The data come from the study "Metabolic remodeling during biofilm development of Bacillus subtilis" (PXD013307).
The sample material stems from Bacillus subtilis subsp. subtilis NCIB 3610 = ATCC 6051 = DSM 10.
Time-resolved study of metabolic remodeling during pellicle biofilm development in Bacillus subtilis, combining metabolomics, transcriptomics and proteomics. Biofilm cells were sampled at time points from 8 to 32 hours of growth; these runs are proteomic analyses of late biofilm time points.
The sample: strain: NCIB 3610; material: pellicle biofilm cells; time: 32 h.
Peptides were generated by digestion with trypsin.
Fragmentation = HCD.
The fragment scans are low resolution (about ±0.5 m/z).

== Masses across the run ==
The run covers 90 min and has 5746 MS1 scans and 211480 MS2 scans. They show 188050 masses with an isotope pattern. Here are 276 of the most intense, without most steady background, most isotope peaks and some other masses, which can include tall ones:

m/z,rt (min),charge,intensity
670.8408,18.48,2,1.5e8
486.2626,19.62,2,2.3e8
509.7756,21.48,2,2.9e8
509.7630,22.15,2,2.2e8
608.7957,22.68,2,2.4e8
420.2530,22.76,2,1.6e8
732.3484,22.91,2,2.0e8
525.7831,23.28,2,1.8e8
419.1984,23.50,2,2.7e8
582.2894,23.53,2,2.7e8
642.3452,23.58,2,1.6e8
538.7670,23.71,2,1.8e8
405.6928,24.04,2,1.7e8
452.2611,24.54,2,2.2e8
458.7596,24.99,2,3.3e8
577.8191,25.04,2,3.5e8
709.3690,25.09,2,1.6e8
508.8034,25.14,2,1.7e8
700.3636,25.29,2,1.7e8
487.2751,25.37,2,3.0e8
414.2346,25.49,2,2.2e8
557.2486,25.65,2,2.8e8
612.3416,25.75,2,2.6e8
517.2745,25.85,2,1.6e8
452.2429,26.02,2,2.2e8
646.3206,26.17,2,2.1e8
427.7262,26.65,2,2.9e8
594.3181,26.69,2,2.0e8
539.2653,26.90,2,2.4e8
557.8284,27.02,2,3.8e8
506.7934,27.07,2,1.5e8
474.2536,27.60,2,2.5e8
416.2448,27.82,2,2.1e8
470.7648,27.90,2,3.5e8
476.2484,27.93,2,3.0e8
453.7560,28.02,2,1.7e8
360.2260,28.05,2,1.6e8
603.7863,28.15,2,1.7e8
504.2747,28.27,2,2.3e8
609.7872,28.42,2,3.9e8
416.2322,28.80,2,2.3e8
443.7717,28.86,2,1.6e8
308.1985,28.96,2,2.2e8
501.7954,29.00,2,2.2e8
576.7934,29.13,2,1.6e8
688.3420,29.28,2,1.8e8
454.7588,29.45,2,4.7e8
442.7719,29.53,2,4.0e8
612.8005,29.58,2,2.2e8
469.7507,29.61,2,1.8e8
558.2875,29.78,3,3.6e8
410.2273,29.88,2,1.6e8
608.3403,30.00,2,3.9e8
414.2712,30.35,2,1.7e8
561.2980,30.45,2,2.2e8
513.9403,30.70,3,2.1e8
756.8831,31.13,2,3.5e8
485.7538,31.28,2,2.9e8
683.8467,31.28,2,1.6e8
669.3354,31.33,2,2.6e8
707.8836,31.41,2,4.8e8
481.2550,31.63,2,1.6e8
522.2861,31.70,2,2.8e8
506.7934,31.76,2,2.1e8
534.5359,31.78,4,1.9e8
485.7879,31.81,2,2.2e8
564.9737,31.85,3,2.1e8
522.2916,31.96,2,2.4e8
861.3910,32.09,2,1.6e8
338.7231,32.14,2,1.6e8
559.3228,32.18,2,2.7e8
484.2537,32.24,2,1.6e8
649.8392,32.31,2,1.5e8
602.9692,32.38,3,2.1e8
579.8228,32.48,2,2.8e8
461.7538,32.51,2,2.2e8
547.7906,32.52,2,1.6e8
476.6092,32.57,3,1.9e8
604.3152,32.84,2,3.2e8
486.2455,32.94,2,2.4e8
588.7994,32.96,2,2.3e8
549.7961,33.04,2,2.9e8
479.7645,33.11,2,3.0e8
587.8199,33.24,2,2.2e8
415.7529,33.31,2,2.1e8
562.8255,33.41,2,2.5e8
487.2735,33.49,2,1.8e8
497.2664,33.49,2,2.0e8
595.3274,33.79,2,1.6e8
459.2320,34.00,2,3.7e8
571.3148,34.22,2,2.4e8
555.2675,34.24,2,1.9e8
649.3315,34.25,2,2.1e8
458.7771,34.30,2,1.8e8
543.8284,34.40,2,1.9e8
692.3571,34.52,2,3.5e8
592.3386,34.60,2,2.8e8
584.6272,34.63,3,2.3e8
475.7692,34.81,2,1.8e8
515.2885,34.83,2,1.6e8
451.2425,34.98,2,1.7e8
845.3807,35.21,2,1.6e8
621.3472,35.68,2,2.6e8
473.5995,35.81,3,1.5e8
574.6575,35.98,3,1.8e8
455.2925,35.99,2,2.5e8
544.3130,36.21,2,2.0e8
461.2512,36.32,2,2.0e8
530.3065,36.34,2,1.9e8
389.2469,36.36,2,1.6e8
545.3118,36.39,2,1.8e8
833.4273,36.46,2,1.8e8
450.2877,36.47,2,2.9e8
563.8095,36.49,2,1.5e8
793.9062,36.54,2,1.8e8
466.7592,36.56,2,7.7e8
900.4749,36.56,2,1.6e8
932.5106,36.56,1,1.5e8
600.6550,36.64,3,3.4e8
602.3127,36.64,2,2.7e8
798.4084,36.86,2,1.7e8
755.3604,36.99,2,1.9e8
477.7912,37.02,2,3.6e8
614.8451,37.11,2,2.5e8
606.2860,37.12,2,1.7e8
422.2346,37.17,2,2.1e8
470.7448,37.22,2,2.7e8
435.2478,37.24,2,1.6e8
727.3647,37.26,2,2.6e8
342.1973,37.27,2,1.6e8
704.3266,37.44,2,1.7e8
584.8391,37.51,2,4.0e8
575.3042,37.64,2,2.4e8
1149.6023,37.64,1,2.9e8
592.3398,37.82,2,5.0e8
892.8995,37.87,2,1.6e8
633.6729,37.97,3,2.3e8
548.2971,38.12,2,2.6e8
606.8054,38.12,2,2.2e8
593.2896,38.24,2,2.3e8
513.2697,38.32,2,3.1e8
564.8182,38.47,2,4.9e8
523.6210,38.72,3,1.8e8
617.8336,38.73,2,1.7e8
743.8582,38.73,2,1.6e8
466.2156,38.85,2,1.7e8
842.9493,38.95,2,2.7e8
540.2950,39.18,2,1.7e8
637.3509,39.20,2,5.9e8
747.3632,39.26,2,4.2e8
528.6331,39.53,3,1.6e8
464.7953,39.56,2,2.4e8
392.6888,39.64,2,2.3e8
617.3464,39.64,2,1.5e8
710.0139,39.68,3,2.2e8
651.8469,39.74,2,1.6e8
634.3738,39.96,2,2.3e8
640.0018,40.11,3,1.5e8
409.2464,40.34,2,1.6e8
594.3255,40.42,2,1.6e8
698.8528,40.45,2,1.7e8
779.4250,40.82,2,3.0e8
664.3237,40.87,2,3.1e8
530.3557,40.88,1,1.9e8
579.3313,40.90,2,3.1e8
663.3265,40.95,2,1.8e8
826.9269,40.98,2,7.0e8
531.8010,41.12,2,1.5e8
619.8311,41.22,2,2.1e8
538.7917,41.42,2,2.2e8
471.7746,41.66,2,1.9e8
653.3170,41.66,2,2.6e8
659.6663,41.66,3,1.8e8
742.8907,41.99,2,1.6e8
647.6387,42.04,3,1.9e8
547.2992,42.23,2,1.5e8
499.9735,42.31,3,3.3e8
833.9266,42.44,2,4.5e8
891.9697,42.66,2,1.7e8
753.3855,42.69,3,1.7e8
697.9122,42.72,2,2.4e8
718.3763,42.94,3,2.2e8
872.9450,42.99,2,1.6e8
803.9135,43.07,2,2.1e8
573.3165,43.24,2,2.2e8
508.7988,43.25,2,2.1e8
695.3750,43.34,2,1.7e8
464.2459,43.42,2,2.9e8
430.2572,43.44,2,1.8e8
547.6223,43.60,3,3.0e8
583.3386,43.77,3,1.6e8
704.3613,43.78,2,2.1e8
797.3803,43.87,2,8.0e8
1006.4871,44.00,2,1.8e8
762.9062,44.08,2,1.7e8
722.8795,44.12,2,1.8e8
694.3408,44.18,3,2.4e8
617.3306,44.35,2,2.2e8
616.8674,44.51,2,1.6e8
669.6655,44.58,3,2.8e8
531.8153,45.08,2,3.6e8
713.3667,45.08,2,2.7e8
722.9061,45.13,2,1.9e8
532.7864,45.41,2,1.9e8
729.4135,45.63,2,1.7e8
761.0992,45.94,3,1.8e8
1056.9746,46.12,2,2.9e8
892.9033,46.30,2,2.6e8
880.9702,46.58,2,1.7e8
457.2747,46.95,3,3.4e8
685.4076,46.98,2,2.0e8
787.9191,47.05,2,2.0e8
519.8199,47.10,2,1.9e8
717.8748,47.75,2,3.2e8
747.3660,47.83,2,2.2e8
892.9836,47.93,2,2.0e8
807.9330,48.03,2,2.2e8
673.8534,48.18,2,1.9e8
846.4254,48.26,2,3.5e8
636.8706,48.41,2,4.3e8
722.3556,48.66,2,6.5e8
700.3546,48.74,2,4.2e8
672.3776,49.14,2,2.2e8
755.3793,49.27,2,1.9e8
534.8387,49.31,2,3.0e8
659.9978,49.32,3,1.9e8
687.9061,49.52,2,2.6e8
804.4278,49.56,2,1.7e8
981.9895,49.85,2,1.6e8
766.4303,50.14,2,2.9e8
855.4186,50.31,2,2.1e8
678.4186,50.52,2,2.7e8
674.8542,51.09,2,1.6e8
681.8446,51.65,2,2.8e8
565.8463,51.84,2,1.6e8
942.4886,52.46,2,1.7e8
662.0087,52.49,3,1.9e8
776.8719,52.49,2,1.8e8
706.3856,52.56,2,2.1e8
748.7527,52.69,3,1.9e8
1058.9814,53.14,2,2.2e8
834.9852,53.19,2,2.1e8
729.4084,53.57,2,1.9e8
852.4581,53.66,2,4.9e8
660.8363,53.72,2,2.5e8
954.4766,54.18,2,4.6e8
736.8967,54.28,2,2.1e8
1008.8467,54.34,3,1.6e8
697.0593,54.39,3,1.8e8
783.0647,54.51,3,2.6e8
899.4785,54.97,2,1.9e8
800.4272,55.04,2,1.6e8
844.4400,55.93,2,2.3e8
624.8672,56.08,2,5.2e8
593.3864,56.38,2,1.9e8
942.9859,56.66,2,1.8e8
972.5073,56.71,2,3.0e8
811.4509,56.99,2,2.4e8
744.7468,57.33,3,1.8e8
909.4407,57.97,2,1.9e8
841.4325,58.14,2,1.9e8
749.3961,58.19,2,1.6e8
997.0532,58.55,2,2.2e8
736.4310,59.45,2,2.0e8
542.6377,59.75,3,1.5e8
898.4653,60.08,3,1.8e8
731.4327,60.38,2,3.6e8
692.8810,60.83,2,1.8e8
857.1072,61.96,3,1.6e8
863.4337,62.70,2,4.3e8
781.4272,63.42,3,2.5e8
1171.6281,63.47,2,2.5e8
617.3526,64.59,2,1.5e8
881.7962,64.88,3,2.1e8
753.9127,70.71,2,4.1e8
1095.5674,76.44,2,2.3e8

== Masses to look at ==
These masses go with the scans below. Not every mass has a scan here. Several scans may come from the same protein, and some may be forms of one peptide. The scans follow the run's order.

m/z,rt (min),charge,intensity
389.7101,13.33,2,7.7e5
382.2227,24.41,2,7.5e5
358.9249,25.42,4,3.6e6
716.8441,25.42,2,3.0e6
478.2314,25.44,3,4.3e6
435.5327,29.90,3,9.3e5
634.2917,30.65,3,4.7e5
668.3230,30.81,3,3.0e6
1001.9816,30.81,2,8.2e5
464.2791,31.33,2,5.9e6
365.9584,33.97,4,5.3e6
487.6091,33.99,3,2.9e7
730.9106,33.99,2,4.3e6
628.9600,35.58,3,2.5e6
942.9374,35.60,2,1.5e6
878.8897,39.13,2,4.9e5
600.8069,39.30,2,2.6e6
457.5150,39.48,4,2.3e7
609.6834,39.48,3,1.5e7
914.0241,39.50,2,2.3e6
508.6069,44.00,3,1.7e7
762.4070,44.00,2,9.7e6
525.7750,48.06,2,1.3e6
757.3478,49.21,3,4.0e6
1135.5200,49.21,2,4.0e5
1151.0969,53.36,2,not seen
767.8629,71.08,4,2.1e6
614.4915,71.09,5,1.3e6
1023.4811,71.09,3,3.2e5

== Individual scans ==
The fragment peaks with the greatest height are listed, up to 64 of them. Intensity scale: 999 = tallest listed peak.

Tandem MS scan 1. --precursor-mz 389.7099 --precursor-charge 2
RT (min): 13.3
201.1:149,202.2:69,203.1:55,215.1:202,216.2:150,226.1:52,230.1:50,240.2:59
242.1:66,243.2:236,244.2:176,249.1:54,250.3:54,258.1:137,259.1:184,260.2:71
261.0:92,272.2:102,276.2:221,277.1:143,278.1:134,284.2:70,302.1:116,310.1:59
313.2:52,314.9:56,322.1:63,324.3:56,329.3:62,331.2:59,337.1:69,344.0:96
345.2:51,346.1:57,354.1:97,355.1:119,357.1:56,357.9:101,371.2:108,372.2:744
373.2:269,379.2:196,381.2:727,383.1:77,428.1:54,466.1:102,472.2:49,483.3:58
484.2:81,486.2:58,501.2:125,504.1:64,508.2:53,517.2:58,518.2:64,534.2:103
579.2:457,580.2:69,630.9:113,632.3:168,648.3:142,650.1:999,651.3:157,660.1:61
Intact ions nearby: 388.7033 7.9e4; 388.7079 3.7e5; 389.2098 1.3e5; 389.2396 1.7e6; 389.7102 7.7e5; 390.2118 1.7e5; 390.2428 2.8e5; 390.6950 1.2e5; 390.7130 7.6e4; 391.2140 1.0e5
Interpretation: KAAETMK
Estimated confidence: 0.99
Identified fragments:
243.2	a(3)
278.1	y(2)
379.2	y(3)
383.1	b(4)-17
483.3	b(5)-18
484.2	b(5)-17
501.2	b(5)
508.2	y(4)
579.2	y(5)
580.2	y(5) M+1
632.3	b(6)
650.1	y(6)
651.3	y(6) M+1

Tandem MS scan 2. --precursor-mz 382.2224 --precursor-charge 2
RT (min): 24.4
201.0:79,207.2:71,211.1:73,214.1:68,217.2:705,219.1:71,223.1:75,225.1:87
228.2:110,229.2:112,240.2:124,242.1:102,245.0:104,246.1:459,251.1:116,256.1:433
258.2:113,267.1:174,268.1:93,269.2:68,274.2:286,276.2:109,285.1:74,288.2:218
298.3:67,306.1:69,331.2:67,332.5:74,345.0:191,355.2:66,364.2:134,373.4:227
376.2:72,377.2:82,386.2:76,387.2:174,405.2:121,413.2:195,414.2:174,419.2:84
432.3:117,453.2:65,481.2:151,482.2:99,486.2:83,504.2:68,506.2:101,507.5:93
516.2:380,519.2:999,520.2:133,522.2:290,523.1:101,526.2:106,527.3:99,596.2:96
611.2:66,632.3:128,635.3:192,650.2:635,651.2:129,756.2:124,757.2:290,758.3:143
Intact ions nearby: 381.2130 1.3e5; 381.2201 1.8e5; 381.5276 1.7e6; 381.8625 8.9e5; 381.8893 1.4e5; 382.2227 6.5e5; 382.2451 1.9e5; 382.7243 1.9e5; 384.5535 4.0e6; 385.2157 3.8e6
Interpretation: LMSSVVK
Estimated confidence: 0.98
Identified fragments:
217.2	a(2)
245.0	b(2)
246.1	y(2)
345.0	y(3)
373.4	precursor-18^2+
419.2	b(4)
432.3	y(4)
519.2	y(5)
520.2	y(5) M+1
650.2	y(6)
651.2	y(6) M+1

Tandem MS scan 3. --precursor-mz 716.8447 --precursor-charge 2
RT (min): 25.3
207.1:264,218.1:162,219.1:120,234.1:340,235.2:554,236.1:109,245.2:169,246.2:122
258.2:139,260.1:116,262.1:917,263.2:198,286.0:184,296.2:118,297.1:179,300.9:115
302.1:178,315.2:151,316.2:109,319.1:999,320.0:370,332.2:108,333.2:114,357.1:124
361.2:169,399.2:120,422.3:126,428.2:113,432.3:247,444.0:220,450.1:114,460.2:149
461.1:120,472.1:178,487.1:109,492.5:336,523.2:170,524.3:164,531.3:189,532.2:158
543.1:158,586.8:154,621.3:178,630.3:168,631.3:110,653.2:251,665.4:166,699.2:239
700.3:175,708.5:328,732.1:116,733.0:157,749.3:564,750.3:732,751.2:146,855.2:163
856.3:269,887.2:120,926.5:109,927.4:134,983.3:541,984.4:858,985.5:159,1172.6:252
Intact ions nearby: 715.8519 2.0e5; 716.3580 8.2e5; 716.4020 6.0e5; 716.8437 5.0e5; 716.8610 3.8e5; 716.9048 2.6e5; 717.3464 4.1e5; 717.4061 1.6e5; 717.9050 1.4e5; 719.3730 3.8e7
Interpretation: NFGMPHPEGYRK
Estimated confidence: 0.99
Identified fragments:
234.1	a(2)
245.2	b(2)-17
262.1	b(2)
302.1	b(3)-17
319.1	b(3)
422.3	a(4)
432.3	b(4)-18
450.1	b(4)
492.5	y(8)^2+
523.2	y(4)
749.3	y(6)
983.3	y(8)

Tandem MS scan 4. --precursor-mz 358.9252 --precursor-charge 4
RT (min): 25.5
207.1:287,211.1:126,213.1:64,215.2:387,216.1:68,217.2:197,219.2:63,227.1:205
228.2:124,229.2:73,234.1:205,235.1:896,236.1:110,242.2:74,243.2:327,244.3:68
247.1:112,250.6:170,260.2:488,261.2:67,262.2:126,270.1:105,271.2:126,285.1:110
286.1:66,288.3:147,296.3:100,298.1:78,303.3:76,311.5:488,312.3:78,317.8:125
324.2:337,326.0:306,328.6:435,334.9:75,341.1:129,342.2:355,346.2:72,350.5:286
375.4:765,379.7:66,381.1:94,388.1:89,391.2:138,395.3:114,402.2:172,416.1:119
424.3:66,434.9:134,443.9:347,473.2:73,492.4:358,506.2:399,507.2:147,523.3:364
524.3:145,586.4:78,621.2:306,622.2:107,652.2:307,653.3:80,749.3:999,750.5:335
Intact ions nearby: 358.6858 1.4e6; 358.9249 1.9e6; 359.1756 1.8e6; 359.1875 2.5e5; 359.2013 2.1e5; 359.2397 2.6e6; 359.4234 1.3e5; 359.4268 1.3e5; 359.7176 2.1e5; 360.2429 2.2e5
The same neutral mass as scan 3, in a different charge state and at about the same time. The peaks in common include scan 3's y(4), y(6) and y(8)^2+.
Interpretation: NFGMPHPEGYRK
Estimated confidence: 0.99
Identified fragments:
250.6	y(6)^3+
262.2	b(2) or y(4)^2+
285.1	y(2)-18
296.3	y(7)^3+
303.3	y(2)
328.6	y(8)^3+
375.4	y(6)^2+
391.2	b(7)^2+ or y(10)^3+
443.9	y(7)^2+
492.4	y(8)^2+
523.3	y(4)
524.3	y(4) M+1
586.4	y(10)^2+
652.2	y(5)
653.3	y(5) M+1
749.3	y(6)
750.5	y(6) M+1

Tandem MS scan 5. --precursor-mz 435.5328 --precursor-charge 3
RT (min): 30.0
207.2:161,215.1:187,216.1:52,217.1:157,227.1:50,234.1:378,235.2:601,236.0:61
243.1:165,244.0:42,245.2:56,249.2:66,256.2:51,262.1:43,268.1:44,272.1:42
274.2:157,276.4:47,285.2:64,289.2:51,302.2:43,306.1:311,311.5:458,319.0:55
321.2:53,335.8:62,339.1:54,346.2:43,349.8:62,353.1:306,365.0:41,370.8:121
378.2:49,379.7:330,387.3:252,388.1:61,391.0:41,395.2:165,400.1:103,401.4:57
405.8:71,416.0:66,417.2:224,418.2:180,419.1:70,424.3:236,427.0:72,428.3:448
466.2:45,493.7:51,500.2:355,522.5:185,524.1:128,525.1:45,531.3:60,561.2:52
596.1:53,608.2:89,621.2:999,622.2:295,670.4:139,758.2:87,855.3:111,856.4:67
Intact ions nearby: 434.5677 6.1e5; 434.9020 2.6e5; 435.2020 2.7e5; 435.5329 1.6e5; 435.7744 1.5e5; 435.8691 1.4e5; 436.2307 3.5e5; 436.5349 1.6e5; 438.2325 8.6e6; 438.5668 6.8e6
Relative to scan 4, the neutral mass is about 128.10 Da lighter. Moved by the same mass, divided by the ion's charge: that scan's y(4) to 395.2 (y(3) here), y(5) to 524.1 (y(4) here), y(6) to 621.2 (y(5) here), y(6)^2+ to 311.5 (y(5)^2+ here), y(7)^2+ to 379.7 (y(6)^2+ here).
Interpretation: NFGMPHPEGYR
Estimated confidence: 0.99
Identified fragments:
234.1	a(2)
262.1	b(2)
274.2	b(5)^2+
311.5	y(5)^2+
319.0	b(3)
379.7	y(6)^2+
391.0	b(7)^2+
395.2	y(3)
428.3	y(7)^2+
493.7	y(8)^2+
522.5	y(9)^2+
524.1	y(4)
525.1	y(4) M+1
621.2	y(5)
622.2	y(5) M+1
758.2	y(6)
855.3	y(7)
856.4	y(7) M+1

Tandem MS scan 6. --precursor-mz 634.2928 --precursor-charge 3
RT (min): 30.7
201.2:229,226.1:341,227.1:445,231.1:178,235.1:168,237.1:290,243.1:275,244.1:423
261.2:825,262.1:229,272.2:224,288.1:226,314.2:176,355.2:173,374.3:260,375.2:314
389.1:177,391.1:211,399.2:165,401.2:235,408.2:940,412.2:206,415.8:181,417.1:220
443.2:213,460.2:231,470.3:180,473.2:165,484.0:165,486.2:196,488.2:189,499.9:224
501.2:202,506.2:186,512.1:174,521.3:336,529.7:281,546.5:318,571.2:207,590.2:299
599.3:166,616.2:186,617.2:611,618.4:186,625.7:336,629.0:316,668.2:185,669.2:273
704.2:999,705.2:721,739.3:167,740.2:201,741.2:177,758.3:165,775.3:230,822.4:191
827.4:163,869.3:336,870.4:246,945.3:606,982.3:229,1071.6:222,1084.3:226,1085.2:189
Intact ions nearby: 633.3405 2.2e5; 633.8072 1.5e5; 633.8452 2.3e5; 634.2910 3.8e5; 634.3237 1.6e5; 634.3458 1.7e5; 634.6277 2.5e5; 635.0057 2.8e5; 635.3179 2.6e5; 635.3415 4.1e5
Interpretation: KFTQDSDM[Oxidation]DLSAEIER
Estimated confidence: 0.90
Identified fragments:
399.2	y(3)-18
417.1	y(3)
488.2	b(4)-17
599.3	b(10)^2+ or y(5)-18
617.2	y(5)
704.2	y(6)
822.4	b(7)
1084.3	b(9)
1085.2	b(9) M+1

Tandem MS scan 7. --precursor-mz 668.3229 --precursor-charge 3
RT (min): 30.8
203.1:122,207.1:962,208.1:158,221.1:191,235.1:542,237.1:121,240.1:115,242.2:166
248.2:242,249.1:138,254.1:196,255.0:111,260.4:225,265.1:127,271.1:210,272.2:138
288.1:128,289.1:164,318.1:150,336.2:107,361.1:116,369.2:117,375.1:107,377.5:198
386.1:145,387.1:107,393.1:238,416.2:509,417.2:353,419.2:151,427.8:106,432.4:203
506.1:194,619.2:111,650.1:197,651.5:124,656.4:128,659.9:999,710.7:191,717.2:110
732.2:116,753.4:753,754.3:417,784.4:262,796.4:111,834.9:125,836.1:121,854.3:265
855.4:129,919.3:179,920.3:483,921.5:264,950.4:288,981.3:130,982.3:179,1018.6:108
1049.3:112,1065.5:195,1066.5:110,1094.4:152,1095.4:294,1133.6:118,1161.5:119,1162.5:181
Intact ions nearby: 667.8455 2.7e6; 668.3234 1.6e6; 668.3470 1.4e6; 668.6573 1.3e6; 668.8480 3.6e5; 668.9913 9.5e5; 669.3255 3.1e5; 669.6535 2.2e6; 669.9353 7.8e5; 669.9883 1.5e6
Interpretation: AYTTFGNSGSYTPSHAITK
Estimated confidence: 0.99
Identified fragments:
207.1	a(2)
235.1	b(2)
248.2	y(2)
318.1	b(3)-18
336.2	b(3)
361.1	y(3)
377.5	y(7)^2+
419.2	b(4)-18
427.8	y(8)^2+
432.4	y(4)
656.4	y(6)
710.7	y(14)^2+
753.4	y(7)
754.3	y(7) M+1
784.4	y(15)^2+
834.9	y(16)^2+
854.3	y(8)
855.4	y(8) M+1
920.3	b(18)-18^2+ or b(18)-17^2+
1161.5	y(11)

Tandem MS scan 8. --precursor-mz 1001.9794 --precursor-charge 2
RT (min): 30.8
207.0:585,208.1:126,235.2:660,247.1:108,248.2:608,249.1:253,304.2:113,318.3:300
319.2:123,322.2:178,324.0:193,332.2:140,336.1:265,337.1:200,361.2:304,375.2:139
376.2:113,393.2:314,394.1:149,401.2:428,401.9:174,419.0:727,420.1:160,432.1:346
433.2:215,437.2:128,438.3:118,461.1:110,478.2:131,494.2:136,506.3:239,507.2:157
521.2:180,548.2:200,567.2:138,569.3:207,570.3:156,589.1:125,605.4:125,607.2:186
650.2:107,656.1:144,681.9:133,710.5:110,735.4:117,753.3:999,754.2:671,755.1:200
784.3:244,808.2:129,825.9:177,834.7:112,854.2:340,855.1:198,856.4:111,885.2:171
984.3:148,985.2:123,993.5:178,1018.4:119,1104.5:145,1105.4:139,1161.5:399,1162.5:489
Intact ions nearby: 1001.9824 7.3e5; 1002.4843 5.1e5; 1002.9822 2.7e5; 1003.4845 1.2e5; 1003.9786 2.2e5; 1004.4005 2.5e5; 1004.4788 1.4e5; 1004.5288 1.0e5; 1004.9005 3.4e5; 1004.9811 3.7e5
Same neutral mass as scan 7, in a different charge state and at about the same time. The peaks in common include that scan's y(2), y(3), y(4), y(6), y(7), y(8), y(11) and y(14)^2+.
Interpretation: AYTTFGNSGSYTPSHAITK
Estimated confidence: 0.99
Identified fragments:
207.0	a(2)
235.2	b(2)
248.2	y(2)
336.1	b(3)
361.2	y(3)
419.0	b(4)-18
420.1	b(4)-18 M+1
432.1	y(4)
437.2	b(4)
569.3	y(5)
656.1	y(6)
681.9	y(13)^2+
710.5	y(14)^2+
735.4	y(7)-18
753.3	y(7)
854.2	y(8)
855.1	y(8) M+1
1104.5	y(10)
1161.5	y(11)

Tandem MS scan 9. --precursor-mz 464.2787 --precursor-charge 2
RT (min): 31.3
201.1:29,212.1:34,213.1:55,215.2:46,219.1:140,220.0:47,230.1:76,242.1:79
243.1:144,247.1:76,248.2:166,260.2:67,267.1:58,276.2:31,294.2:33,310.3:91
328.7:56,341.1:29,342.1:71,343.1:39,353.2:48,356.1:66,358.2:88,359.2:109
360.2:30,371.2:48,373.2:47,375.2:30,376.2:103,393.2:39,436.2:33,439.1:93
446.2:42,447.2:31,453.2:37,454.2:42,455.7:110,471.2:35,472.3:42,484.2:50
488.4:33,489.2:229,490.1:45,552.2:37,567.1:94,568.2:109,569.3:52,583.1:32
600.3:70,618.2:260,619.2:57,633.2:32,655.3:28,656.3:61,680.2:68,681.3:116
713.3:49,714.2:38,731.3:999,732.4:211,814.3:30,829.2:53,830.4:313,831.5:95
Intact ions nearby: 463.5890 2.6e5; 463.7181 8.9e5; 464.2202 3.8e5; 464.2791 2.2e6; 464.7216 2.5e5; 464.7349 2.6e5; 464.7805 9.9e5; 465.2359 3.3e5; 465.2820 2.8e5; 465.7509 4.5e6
Interpretation: PVIELQTK
Estimated confidence: 0.99
Identified fragments:
230.1	y(2)-18
248.2	y(2)
358.2	y(3)-18
376.2	y(3)
439.1	b(4)
471.2	y(4)-18
489.2	y(4)
490.1	y(4) M+1
552.2	b(5)
600.3	y(5)-18
618.2	y(5)
619.2	y(5) M+1
680.2	b(6)
713.3	y(6)-18
731.3	y(6)
732.4	y(6) M+1
830.4	y(7)
831.5	y(7) M+1

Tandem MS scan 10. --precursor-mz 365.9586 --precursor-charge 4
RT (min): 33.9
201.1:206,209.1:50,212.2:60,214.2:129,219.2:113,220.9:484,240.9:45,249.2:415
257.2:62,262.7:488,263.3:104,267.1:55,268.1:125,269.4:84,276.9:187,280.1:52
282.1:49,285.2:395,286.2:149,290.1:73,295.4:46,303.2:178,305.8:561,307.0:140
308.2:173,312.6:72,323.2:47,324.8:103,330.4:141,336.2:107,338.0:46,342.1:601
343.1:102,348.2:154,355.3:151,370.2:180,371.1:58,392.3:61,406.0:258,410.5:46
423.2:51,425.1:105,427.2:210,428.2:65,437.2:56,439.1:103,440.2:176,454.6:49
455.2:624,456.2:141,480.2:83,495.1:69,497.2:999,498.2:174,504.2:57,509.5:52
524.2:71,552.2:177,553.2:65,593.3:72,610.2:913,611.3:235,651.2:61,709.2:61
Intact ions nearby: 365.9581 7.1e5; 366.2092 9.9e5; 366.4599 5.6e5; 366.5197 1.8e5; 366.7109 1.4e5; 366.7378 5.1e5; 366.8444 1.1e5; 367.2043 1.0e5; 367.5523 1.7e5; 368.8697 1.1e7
Interpretation: FHGLPVTVIGHQR
Estimated confidence: 0.99
Identified fragments:
220.9	y(3)^2+
249.2	y(4)^2+
257.2	a(2)
267.1	b(2)-18
276.9	b(5)^2+
285.2	b(2) or y(2)-18
303.2	y(2)
305.8	y(5)^2+
342.1	b(3)
355.3	y(6)^2+
406.0	y(7)^2+
423.2	y(3)-17
427.2	a(4)
437.2	b(4)-18
440.2	y(3)
455.2	b(4) or y(8)^2+
480.2	y(4)-17
497.2	y(4)
498.2	y(4) M+1
552.2	b(5)
553.2	b(5) M+1
610.2	y(5)
611.3	y(5) M+1

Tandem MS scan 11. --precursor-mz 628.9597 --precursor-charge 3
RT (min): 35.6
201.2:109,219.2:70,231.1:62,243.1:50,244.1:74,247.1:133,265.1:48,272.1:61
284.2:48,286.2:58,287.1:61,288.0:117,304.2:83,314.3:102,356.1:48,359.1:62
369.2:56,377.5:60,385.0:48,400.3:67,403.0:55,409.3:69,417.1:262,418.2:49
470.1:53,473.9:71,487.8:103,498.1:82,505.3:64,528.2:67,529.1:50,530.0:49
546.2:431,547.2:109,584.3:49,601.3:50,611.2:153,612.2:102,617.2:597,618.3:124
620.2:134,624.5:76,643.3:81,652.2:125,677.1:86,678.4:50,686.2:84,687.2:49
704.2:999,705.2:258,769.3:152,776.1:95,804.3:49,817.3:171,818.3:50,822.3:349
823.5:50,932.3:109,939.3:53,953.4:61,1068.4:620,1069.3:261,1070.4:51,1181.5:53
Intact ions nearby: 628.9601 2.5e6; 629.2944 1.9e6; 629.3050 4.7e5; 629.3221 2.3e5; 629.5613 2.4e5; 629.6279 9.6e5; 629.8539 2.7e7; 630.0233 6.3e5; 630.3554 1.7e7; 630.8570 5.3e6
Against scan 6, the neutral mass is about 16.00 Da lighter. Recurring here: that scan's b(7), y(3), y(5) and y(6). Moved by the same mass: that scan's b(9) to 1068.4.
Interpretation: KFTQDSDMDLSAEIER
Estimated confidence: 0.99
Identified fragments:
287.1	y(2)-17
304.2	y(2)
359.1	b(3)-18
409.3	y(7)^2+
417.1	y(3)
418.2	y(3) M+1
505.3	b(4)
528.2	y(4)-18
546.2	y(4)
547.2	y(4) M+1
617.2	y(5)
618.3	y(5) M+1
620.2	b(5)
686.2	y(6)-18
687.2	y(6)-18 M+1
704.2	y(6)
705.2	y(6) M+1
804.3	b(7)-18
817.3	y(7)
818.3	y(7) M+1
822.3	b(7)
823.5	b(7) M+1
932.3	y(8)
953.4	b(8)
1068.4	b(9)
1069.3	b(9) M+1
1181.5	b(10)

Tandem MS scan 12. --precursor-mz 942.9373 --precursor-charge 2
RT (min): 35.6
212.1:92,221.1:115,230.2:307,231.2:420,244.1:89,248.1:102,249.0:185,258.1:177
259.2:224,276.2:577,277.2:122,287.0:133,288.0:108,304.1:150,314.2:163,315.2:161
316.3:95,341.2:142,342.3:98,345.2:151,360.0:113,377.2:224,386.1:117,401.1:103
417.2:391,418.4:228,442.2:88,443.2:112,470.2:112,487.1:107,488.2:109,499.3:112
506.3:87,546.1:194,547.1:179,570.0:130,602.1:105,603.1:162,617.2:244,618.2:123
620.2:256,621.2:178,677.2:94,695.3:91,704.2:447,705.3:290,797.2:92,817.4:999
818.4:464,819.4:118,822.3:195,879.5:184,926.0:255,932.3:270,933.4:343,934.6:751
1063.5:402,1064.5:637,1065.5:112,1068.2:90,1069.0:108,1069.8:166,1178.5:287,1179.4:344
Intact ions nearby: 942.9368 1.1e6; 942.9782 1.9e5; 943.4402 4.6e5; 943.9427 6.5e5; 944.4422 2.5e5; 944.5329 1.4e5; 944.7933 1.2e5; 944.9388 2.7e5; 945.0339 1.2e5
The same neutral mass as scan 11, in a different charge state and at about the same time. Recurring here: that scan's b(9), y(2), y(3), y(4), y(5), y(6), y(7) and y(8).
Interpretation: KFTQDSDMDLSAEIER
Estimated confidence: 0.99
Identified fragments:
248.1	a(2)
258.1	b(2)-18
276.2	b(2)
287.0	y(2)-17
304.1	y(2)
360.0	b(3)-17
377.2	b(3)
417.2	y(3)
487.1	b(4)-18
488.2	b(4)-17
546.1	y(4)
603.1	b(5)-17
617.2	y(5)
618.2	y(5) M+1
620.2	b(5)
704.2	y(6)
817.4	y(7)
818.4	y(7) M+1
822.3	b(7)
932.3	y(8)
1063.5	y(9)
1068.2	b(9)
1178.5	y(10)

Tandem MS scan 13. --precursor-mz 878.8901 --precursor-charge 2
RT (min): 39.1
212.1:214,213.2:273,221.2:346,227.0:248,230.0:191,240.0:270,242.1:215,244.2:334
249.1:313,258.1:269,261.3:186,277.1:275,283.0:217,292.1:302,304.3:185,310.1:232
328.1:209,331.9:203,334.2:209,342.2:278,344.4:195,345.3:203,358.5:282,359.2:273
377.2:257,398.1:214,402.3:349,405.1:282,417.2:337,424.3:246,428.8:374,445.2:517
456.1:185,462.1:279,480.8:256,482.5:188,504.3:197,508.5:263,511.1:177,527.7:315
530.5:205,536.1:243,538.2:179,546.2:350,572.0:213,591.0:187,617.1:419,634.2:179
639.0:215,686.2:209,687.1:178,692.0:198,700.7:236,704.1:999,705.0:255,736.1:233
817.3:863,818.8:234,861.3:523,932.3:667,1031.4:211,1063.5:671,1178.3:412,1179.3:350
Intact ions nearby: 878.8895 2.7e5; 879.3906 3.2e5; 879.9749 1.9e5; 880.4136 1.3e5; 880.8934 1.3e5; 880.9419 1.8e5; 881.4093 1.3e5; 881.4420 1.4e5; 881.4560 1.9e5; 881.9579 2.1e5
Compared with scan 11, this peptide measures about 128.09 Da lighter. The peaks in common include scan 11's y(3), y(4), y(5), y(6), y(7) and y(8). Shifted by that mass: that scan's b(4) to 377.2 (b(3) here).
Interpretation: FTQDSDMDLSAEIER
Estimated confidence: 0.99
Identified fragments:
221.2	a(2)
249.1	b(2)
377.2	b(3)
417.2	y(3)
546.2	y(4)
617.1	y(5)
686.2	y(6)-18
704.1	y(6)
705.0	y(6) M+1
817.3	y(7)
932.3	y(8)
1063.5	y(9)
1178.3	y(10)
1179.3	y(10) M+1

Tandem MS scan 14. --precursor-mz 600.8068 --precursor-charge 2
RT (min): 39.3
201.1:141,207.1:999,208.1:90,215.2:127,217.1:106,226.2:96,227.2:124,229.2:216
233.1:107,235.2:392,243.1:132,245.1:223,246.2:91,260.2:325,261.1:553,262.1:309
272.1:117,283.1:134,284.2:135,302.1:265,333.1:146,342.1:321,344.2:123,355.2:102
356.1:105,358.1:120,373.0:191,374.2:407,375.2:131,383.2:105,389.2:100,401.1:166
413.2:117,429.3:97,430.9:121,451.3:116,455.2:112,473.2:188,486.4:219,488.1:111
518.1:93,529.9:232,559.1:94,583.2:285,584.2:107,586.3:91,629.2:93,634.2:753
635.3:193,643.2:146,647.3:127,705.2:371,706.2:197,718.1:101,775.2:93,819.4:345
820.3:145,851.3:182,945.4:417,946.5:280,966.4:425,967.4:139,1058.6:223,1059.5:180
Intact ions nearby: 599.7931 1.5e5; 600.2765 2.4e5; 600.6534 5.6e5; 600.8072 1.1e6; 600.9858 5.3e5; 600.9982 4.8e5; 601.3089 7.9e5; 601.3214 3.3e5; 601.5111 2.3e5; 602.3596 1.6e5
Interpretation: AYFNAPYIGGK
Estimated confidence: 0.99
Identified fragments:
207.1	a(2)
217.1	b(2)-18
235.2	b(2)
243.1	y(3)-18
261.1	y(3)
356.1	y(4)-18
374.2	y(4)
375.2	y(4) M+1
634.2	y(6)
635.3	y(6) M+1
647.3	b(6)-17
705.2	y(7)
706.2	y(7) M+1
819.4	y(8)
820.3	y(8) M+1
966.4	y(9)
967.4	y(9) M+1

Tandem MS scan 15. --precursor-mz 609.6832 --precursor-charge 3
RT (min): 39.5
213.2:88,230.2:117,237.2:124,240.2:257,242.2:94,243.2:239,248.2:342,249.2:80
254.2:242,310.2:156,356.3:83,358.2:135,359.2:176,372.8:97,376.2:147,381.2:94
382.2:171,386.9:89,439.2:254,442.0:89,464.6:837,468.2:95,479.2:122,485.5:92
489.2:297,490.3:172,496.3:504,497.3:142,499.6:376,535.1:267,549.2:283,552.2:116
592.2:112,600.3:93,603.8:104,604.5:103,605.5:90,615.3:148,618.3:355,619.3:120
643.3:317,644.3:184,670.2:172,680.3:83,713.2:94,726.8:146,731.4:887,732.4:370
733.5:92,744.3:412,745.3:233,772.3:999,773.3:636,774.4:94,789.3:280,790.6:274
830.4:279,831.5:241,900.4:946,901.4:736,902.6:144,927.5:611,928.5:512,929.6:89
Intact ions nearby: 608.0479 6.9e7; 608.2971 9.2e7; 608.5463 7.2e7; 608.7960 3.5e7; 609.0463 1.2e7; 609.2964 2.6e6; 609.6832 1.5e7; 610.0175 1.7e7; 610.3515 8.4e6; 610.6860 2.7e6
Relative to scan 9, this peptide measures about 899.48 Da heavier. The peaks in common include that scan's y(2), y(3), y(4), y(5), y(6) and y(7).
Interpretation: PRLEFEKPVIELQTK
Estimated confidence: 0.99
Identified fragments:
248.2	y(2)
358.2	y(3)-18
376.2	y(3)
464.6	y(8)^2+
468.2	a(4)
479.2	b(4)-17
489.2	y(4)
496.3	b(4)
497.3	b(4) M+1
499.6	b(8)^2+
600.3	y(5)-18
603.8	precursor-18^3+
615.3	a(5)
618.3	y(5)
619.3	y(5) M+1
643.3	b(5)
726.8	b(12)^2+
731.4	y(6)
732.4	y(6) M+1
772.3	b(6)
773.3	b(6) M+1
790.6	b(13)^2+
830.4	y(7)
900.4	b(7)
927.5	y(8)

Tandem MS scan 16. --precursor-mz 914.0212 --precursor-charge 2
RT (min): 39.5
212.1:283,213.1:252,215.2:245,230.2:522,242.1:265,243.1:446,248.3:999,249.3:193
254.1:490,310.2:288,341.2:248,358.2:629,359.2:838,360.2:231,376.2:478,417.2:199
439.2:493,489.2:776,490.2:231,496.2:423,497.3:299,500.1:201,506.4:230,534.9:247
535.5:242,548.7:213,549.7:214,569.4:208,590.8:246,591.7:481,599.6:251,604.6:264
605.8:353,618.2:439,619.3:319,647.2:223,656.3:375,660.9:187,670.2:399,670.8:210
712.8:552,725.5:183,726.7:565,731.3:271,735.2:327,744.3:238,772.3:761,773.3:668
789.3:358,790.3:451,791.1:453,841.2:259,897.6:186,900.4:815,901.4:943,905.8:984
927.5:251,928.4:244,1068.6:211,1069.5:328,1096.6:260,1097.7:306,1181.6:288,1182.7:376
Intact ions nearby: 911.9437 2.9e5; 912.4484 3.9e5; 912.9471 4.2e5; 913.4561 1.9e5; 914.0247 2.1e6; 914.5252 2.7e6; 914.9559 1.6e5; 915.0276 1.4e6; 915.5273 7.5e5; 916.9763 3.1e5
The same neutral mass as scan 15, in a different charge state and at about the same time. Recurring here: that scan's b(4), b(6), b(7), y(3), y(4), y(5), y(6) and y(8).
Interpretation: PRLEFEKPVIELQTK
Estimated confidence: 0.99
Identified fragments:
254.1	b(2)
376.2	y(3)
489.2	y(4)
490.2	y(4) M+1
496.2	b(4)
548.7	b(9)^2+
618.2	y(5)
731.3	y(6)
744.3	a(6)
772.3	b(6)
900.4	b(7)
927.5	y(8)
1068.6	a(9)
1096.6	b(9)
1181.6	a(10)

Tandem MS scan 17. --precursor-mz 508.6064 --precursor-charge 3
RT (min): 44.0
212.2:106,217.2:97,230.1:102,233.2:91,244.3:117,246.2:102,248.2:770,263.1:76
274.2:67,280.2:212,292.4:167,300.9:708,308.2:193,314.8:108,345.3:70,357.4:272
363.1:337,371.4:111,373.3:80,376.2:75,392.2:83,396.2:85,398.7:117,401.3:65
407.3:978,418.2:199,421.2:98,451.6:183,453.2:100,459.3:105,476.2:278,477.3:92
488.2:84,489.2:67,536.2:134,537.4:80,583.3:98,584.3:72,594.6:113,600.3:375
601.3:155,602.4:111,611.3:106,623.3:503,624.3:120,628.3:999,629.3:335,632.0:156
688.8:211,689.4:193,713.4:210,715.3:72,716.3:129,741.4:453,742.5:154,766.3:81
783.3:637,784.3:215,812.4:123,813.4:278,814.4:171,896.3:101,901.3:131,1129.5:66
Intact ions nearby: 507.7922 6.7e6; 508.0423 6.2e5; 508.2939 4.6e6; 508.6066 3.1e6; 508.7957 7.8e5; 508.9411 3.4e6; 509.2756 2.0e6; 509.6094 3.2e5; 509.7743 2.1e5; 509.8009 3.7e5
Interpretation: FNRPIIC[Carbamidomethyl]FIDTK
Estimated confidence: 0.99
Identified fragments:
230.1	y(2)-18
248.2	y(2)
314.8	b(5)^2+
363.1	y(3)
371.4	b(6)^2+
392.2	y(6)^2+
401.3	b(3)-17
418.2	b(3)
476.2	y(4)
477.3	y(4) M+1
611.3	b(5)-17
623.3	y(5)
624.3	y(5) M+1
628.3	b(5)
629.3	b(5) M+1
632.0	y(10)^2+
688.8	y(11)^2+
741.4	b(6)
742.5	b(6) M+1
766.3	y(6)-17
783.3	y(6)
784.3	y(6) M+1
896.3	y(7)
901.3	b(7)

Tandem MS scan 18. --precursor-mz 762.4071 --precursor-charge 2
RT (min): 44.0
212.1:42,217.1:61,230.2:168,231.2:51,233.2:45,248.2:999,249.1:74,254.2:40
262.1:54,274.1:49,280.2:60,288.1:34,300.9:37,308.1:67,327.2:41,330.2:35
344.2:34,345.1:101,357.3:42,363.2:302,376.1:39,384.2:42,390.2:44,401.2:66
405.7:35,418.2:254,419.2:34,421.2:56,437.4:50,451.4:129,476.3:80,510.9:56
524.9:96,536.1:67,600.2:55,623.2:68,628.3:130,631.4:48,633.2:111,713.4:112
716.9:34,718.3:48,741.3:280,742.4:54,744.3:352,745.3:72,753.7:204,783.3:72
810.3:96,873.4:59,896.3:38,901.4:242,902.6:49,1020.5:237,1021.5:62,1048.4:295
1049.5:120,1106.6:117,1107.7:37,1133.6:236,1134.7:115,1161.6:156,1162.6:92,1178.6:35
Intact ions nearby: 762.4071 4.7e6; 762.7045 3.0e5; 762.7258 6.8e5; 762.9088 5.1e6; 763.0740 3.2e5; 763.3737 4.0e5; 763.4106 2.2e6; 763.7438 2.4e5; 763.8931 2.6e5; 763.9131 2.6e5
Same neutral mass as scan 17, at another charge and at about the same time. The peaks in common include scan 17's b(5), b(6), b(7), y(2), y(3), y(4), y(6) and y(7).
Interpretation: FNRPIIC[Carbamidomethyl]FIDTK
Estimated confidence: 0.99
Identified fragments:
230.2	y(2)-18
248.2	y(2)
262.1	b(2)
345.1	y(3)-18
363.2	y(3)
390.2	a(3)
401.2	b(3)-17
418.2	b(3)
419.2	b(3) M+1
451.4	b(7)^2+
476.3	y(4)
524.9	b(8)^2+
628.3	b(5)
713.4	a(6)
741.3	b(6)
742.4	b(6) M+1
753.7	precursor-18^2+
783.3	y(6)
873.4	a(7)
896.3	y(7)
901.4	b(7)
902.6	b(7) M+1
1020.5	a(8)
1048.4	b(8)
1049.5	b(8) M+1
1106.6	y(9)
1107.7	y(9) M+1
1133.6	a(9)
1161.6	b(9)
1162.6	b(9) M+1

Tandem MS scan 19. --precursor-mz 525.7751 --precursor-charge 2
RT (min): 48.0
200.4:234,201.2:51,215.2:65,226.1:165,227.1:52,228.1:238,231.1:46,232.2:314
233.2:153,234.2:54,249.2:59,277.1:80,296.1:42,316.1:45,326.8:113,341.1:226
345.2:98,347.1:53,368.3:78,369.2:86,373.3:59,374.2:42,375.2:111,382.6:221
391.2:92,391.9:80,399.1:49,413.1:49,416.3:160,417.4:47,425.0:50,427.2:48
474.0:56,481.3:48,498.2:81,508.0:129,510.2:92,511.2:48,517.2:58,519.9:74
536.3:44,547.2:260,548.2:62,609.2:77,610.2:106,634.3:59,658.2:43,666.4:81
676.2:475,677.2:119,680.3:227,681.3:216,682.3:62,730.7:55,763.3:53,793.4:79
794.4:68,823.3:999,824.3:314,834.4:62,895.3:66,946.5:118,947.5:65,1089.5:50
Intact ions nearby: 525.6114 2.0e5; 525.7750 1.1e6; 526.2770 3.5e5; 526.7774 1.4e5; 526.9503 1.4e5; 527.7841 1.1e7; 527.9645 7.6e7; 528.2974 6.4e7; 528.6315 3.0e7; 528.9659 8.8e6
Interpretation: NLFEMAGLR
Estimated confidence: 0.99
Identified fragments:
228.1	b(2)
345.2	y(3)
347.1	a(3)
375.2	b(3)
399.1	y(4)-17
416.3	y(4)
417.4	y(4) M+1
547.2	y(5)
548.2	y(5) M+1
676.2	y(6)
677.2	y(6) M+1
763.3	b(7)
823.3	y(7)
824.3	y(7) M+1

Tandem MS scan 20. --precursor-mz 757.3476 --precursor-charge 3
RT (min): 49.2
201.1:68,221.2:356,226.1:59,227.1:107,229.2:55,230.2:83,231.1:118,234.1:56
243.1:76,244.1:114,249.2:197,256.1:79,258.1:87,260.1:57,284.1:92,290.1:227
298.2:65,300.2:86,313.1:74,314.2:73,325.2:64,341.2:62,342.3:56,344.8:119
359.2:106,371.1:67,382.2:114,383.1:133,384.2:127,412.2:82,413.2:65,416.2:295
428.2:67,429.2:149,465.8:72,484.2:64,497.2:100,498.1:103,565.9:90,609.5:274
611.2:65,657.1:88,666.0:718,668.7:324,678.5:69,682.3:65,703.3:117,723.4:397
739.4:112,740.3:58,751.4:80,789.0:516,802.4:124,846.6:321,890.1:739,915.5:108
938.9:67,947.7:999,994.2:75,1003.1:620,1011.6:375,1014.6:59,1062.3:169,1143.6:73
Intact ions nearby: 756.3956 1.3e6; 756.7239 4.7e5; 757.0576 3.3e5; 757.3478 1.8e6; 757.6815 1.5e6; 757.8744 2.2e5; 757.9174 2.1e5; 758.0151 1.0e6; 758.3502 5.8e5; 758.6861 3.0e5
Interpretation: FTQDSDMDLSAEIERLEDR
Estimated confidence: 0.99
Identified fragments:
221.2	a(2)
231.1	b(2)-18
249.2	b(2)
290.1	y(2)
344.8	y(5)^2+
359.2	b(3)-18
465.8	y(7)^2+
565.9	y(9)^2+
609.5	y(10)^2+
666.0	y(11)^2+
723.4	y(12)^2+
751.4	precursor-18^3+
789.0	y(13)^2+
846.6	y(14)^2+
890.1	y(15)^2+
947.7	y(16)^2+
1011.6	y(17)^2+
1062.3	y(18)^2+

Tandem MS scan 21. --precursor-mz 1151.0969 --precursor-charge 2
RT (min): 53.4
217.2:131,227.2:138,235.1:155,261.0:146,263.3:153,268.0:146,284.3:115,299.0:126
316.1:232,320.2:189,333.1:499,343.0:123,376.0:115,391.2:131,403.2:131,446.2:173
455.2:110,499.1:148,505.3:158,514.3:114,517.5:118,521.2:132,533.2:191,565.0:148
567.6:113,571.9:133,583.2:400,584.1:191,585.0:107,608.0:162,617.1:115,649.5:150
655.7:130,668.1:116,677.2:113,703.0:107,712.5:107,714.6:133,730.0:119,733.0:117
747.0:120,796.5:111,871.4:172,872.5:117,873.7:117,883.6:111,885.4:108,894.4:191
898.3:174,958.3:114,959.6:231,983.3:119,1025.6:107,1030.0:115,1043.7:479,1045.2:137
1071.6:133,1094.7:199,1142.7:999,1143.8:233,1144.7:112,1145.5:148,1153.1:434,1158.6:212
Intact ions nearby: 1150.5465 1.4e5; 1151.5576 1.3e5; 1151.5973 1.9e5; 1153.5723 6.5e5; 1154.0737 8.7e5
Interpretation: DTPTSVEYLHSISPQLSIWK
Estimated confidence: 0.90
Identified fragments:
316.1	y(2)-17
333.1	y(2)
446.2	y(3)
533.2	y(4)
583.2	b(6)-18
584.1	b(6)-18 M+1
871.4	y(7)
872.5	y(7) M+1
958.3	y(8)
1071.6	y(9)
1158.6	y(10)

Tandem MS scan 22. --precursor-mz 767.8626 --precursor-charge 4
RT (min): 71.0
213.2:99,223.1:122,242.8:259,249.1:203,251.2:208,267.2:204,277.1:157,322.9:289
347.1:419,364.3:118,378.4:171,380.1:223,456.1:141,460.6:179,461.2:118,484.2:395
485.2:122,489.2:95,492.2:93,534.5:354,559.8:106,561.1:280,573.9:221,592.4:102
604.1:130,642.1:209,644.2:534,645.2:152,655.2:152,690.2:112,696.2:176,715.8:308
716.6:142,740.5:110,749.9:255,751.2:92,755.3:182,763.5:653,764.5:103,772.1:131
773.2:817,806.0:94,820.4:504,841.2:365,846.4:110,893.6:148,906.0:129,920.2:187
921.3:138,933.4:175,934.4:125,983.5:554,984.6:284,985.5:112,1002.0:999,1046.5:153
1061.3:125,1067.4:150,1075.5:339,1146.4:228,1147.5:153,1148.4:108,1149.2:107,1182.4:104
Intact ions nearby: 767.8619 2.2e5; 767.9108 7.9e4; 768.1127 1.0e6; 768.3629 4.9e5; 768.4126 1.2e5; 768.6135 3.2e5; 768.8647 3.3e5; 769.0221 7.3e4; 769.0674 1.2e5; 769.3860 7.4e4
Interpretation: LADRPTTLDYIEHLFTDFFEC[Carbamidomethyl]HGDR
Estimated confidence: 0.99
Identified fragments:
277.1	b(5)^2+
347.1	y(3)
378.4	b(7)^2+
456.1	b(4)
484.2	y(4)
485.2	y(4) M+1
492.2	b(9)^2+
534.5	y(8)^2+
561.1	y(13)^3+
573.9	b(10)^2+
644.2	y(5)
645.2	y(5) M+1
715.8	y(11)^2+
755.3	b(7)
772.1	y(18)^3+ or y(12)^2+
773.2	y(6)
806.0	y(19)^3+
820.4	b(14)^2+
841.2	y(13)^2+
893.6	b(15)^2+
920.2	y(7)
921.3	y(7) M+1
983.5	b(9)
984.6	b(9) M+1
1002.0	b(17)^2+
1067.4	y(8)
1075.5	b(18)^2+
1146.4	b(10)
1147.5	b(10) M+1
1182.4	y(9)

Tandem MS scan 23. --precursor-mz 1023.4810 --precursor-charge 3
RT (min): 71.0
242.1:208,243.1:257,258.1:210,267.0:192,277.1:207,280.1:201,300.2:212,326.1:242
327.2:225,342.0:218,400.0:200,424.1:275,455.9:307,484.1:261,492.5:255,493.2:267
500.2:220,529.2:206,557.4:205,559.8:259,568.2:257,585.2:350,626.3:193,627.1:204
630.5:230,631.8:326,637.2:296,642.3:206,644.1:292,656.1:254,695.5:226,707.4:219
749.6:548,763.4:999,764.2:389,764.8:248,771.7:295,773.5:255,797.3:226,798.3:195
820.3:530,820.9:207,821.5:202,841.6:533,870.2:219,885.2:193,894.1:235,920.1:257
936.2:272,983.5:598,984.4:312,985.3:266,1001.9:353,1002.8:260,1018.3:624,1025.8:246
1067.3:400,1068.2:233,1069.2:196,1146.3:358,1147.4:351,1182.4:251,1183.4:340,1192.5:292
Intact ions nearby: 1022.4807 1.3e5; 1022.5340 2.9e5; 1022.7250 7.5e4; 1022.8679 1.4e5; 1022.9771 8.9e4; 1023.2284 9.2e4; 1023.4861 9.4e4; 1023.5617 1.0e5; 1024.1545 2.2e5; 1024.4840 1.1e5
The same neutral mass as scan 22, in a different charge state and at about the same time. Shared peaks include scan 22's b(10), b(14)^2+, b(17)^2+, y(4), y(5), y(7), y(8) and y(9).
Interpretation: LADRPTTLDYIEHLFTDFFEC[Carbamidomethyl]HGDR
Estimated confidence: 0.99
Identified fragments:
277.1	b(5)^2+
300.2	b(3)
455.9	b(4)
484.1	y(4)
492.5	b(9)^2+
627.1	y(5)-17
630.5	b(11)^2+
637.2	b(6)-17
642.3	y(10)^2+
644.1	y(5)
763.4	b(13)^2+
820.3	b(14)^2+
920.1	y(7)
983.5	b(9)
984.4	b(9) M+1
1001.9	b(17)^2+
1067.3	y(8)
1068.2	y(8) M+1
1146.3	b(10)
1182.4	y(9)

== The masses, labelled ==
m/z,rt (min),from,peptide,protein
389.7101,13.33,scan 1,KAAETMK,accA
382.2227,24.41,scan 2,LMSSVVK,pbpD
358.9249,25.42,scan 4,NFGMPHPEGYRK,accA
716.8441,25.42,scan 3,NFGMPHPEGYRK,accA
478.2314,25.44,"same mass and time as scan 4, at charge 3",NFGMPHPEGYRK,accA
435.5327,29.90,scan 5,NFGMPHPEGYR,accA
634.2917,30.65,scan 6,KFTQDSDM[Oxidation]DLSAEIER,accA
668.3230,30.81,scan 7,AYTTFGNSGSYTPSHAITK,pbpD
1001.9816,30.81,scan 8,AYTTFGNSGSYTPSHAITK,pbpD
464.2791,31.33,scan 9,PVIELQTK,accA
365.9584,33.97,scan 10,FHGLPVTVIGHQR,accA
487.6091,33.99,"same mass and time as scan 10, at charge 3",FHGLPVTVIGHQR,accA
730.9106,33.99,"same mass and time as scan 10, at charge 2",FHGLPVTVIGHQR,accA
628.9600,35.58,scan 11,KFTQDSDMDLSAEIER,accA
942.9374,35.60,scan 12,KFTQDSDMDLSAEIER,accA
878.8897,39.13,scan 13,FTQDSDMDLSAEIER,accA
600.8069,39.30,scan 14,AYFNAPYIGGK,pbpD
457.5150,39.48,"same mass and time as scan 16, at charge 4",PRLEFEKPVIELQTK,accA
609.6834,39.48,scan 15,PRLEFEKPVIELQTK,accA
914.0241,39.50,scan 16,PRLEFEKPVIELQTK,accA
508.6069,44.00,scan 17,FNRPIIC[Carbamidomethyl]FIDTK,accA
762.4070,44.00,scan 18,FNRPIIC[Carbamidomethyl]FIDTK,accA
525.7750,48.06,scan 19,NLFEMAGLR,accA
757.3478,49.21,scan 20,FTQDSDMDLSAEIERLEDR,accA
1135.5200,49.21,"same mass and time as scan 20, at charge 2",FTQDSDMDLSAEIERLEDR,accA
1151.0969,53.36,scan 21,DTPTSVEYLHSISPQLSIWK,pbpD
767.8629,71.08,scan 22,LADRPTTLDYIEHLFTDFFEC[Carbamidomethyl]HGDR,accA
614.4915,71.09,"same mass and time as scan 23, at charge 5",LADRPTTLDYIEHLFTDFFEC[Carbamidomethyl]HGDR,accA
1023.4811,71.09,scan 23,LADRPTTLDYIEHLFTDFFEC[Carbamidomethyl]HGDR,accA

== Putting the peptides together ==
- Scans 1, 3, 4, 5, 6, 9, 10, 11, 12, 13, 15, 16, 17, 18, 19, 20, 22 and 23: 12 peptides of Acetyl-coenzyme A carboxylase carboxyl transferase subunit alpha (accA, O34847). These scans cover residues 3-17, 23-42, 65-89, 104-116, 127-138, 149-160, 180-188 and 242-248 of its 325 residues.
- Scans 2, 7, 8, 14 and 21: 4 peptides of Penicillin-binding protein 4 (pbpD, P40750). These scans cover residues 498-516, 547-553, 560-570 and 598-617 of its 624 residues.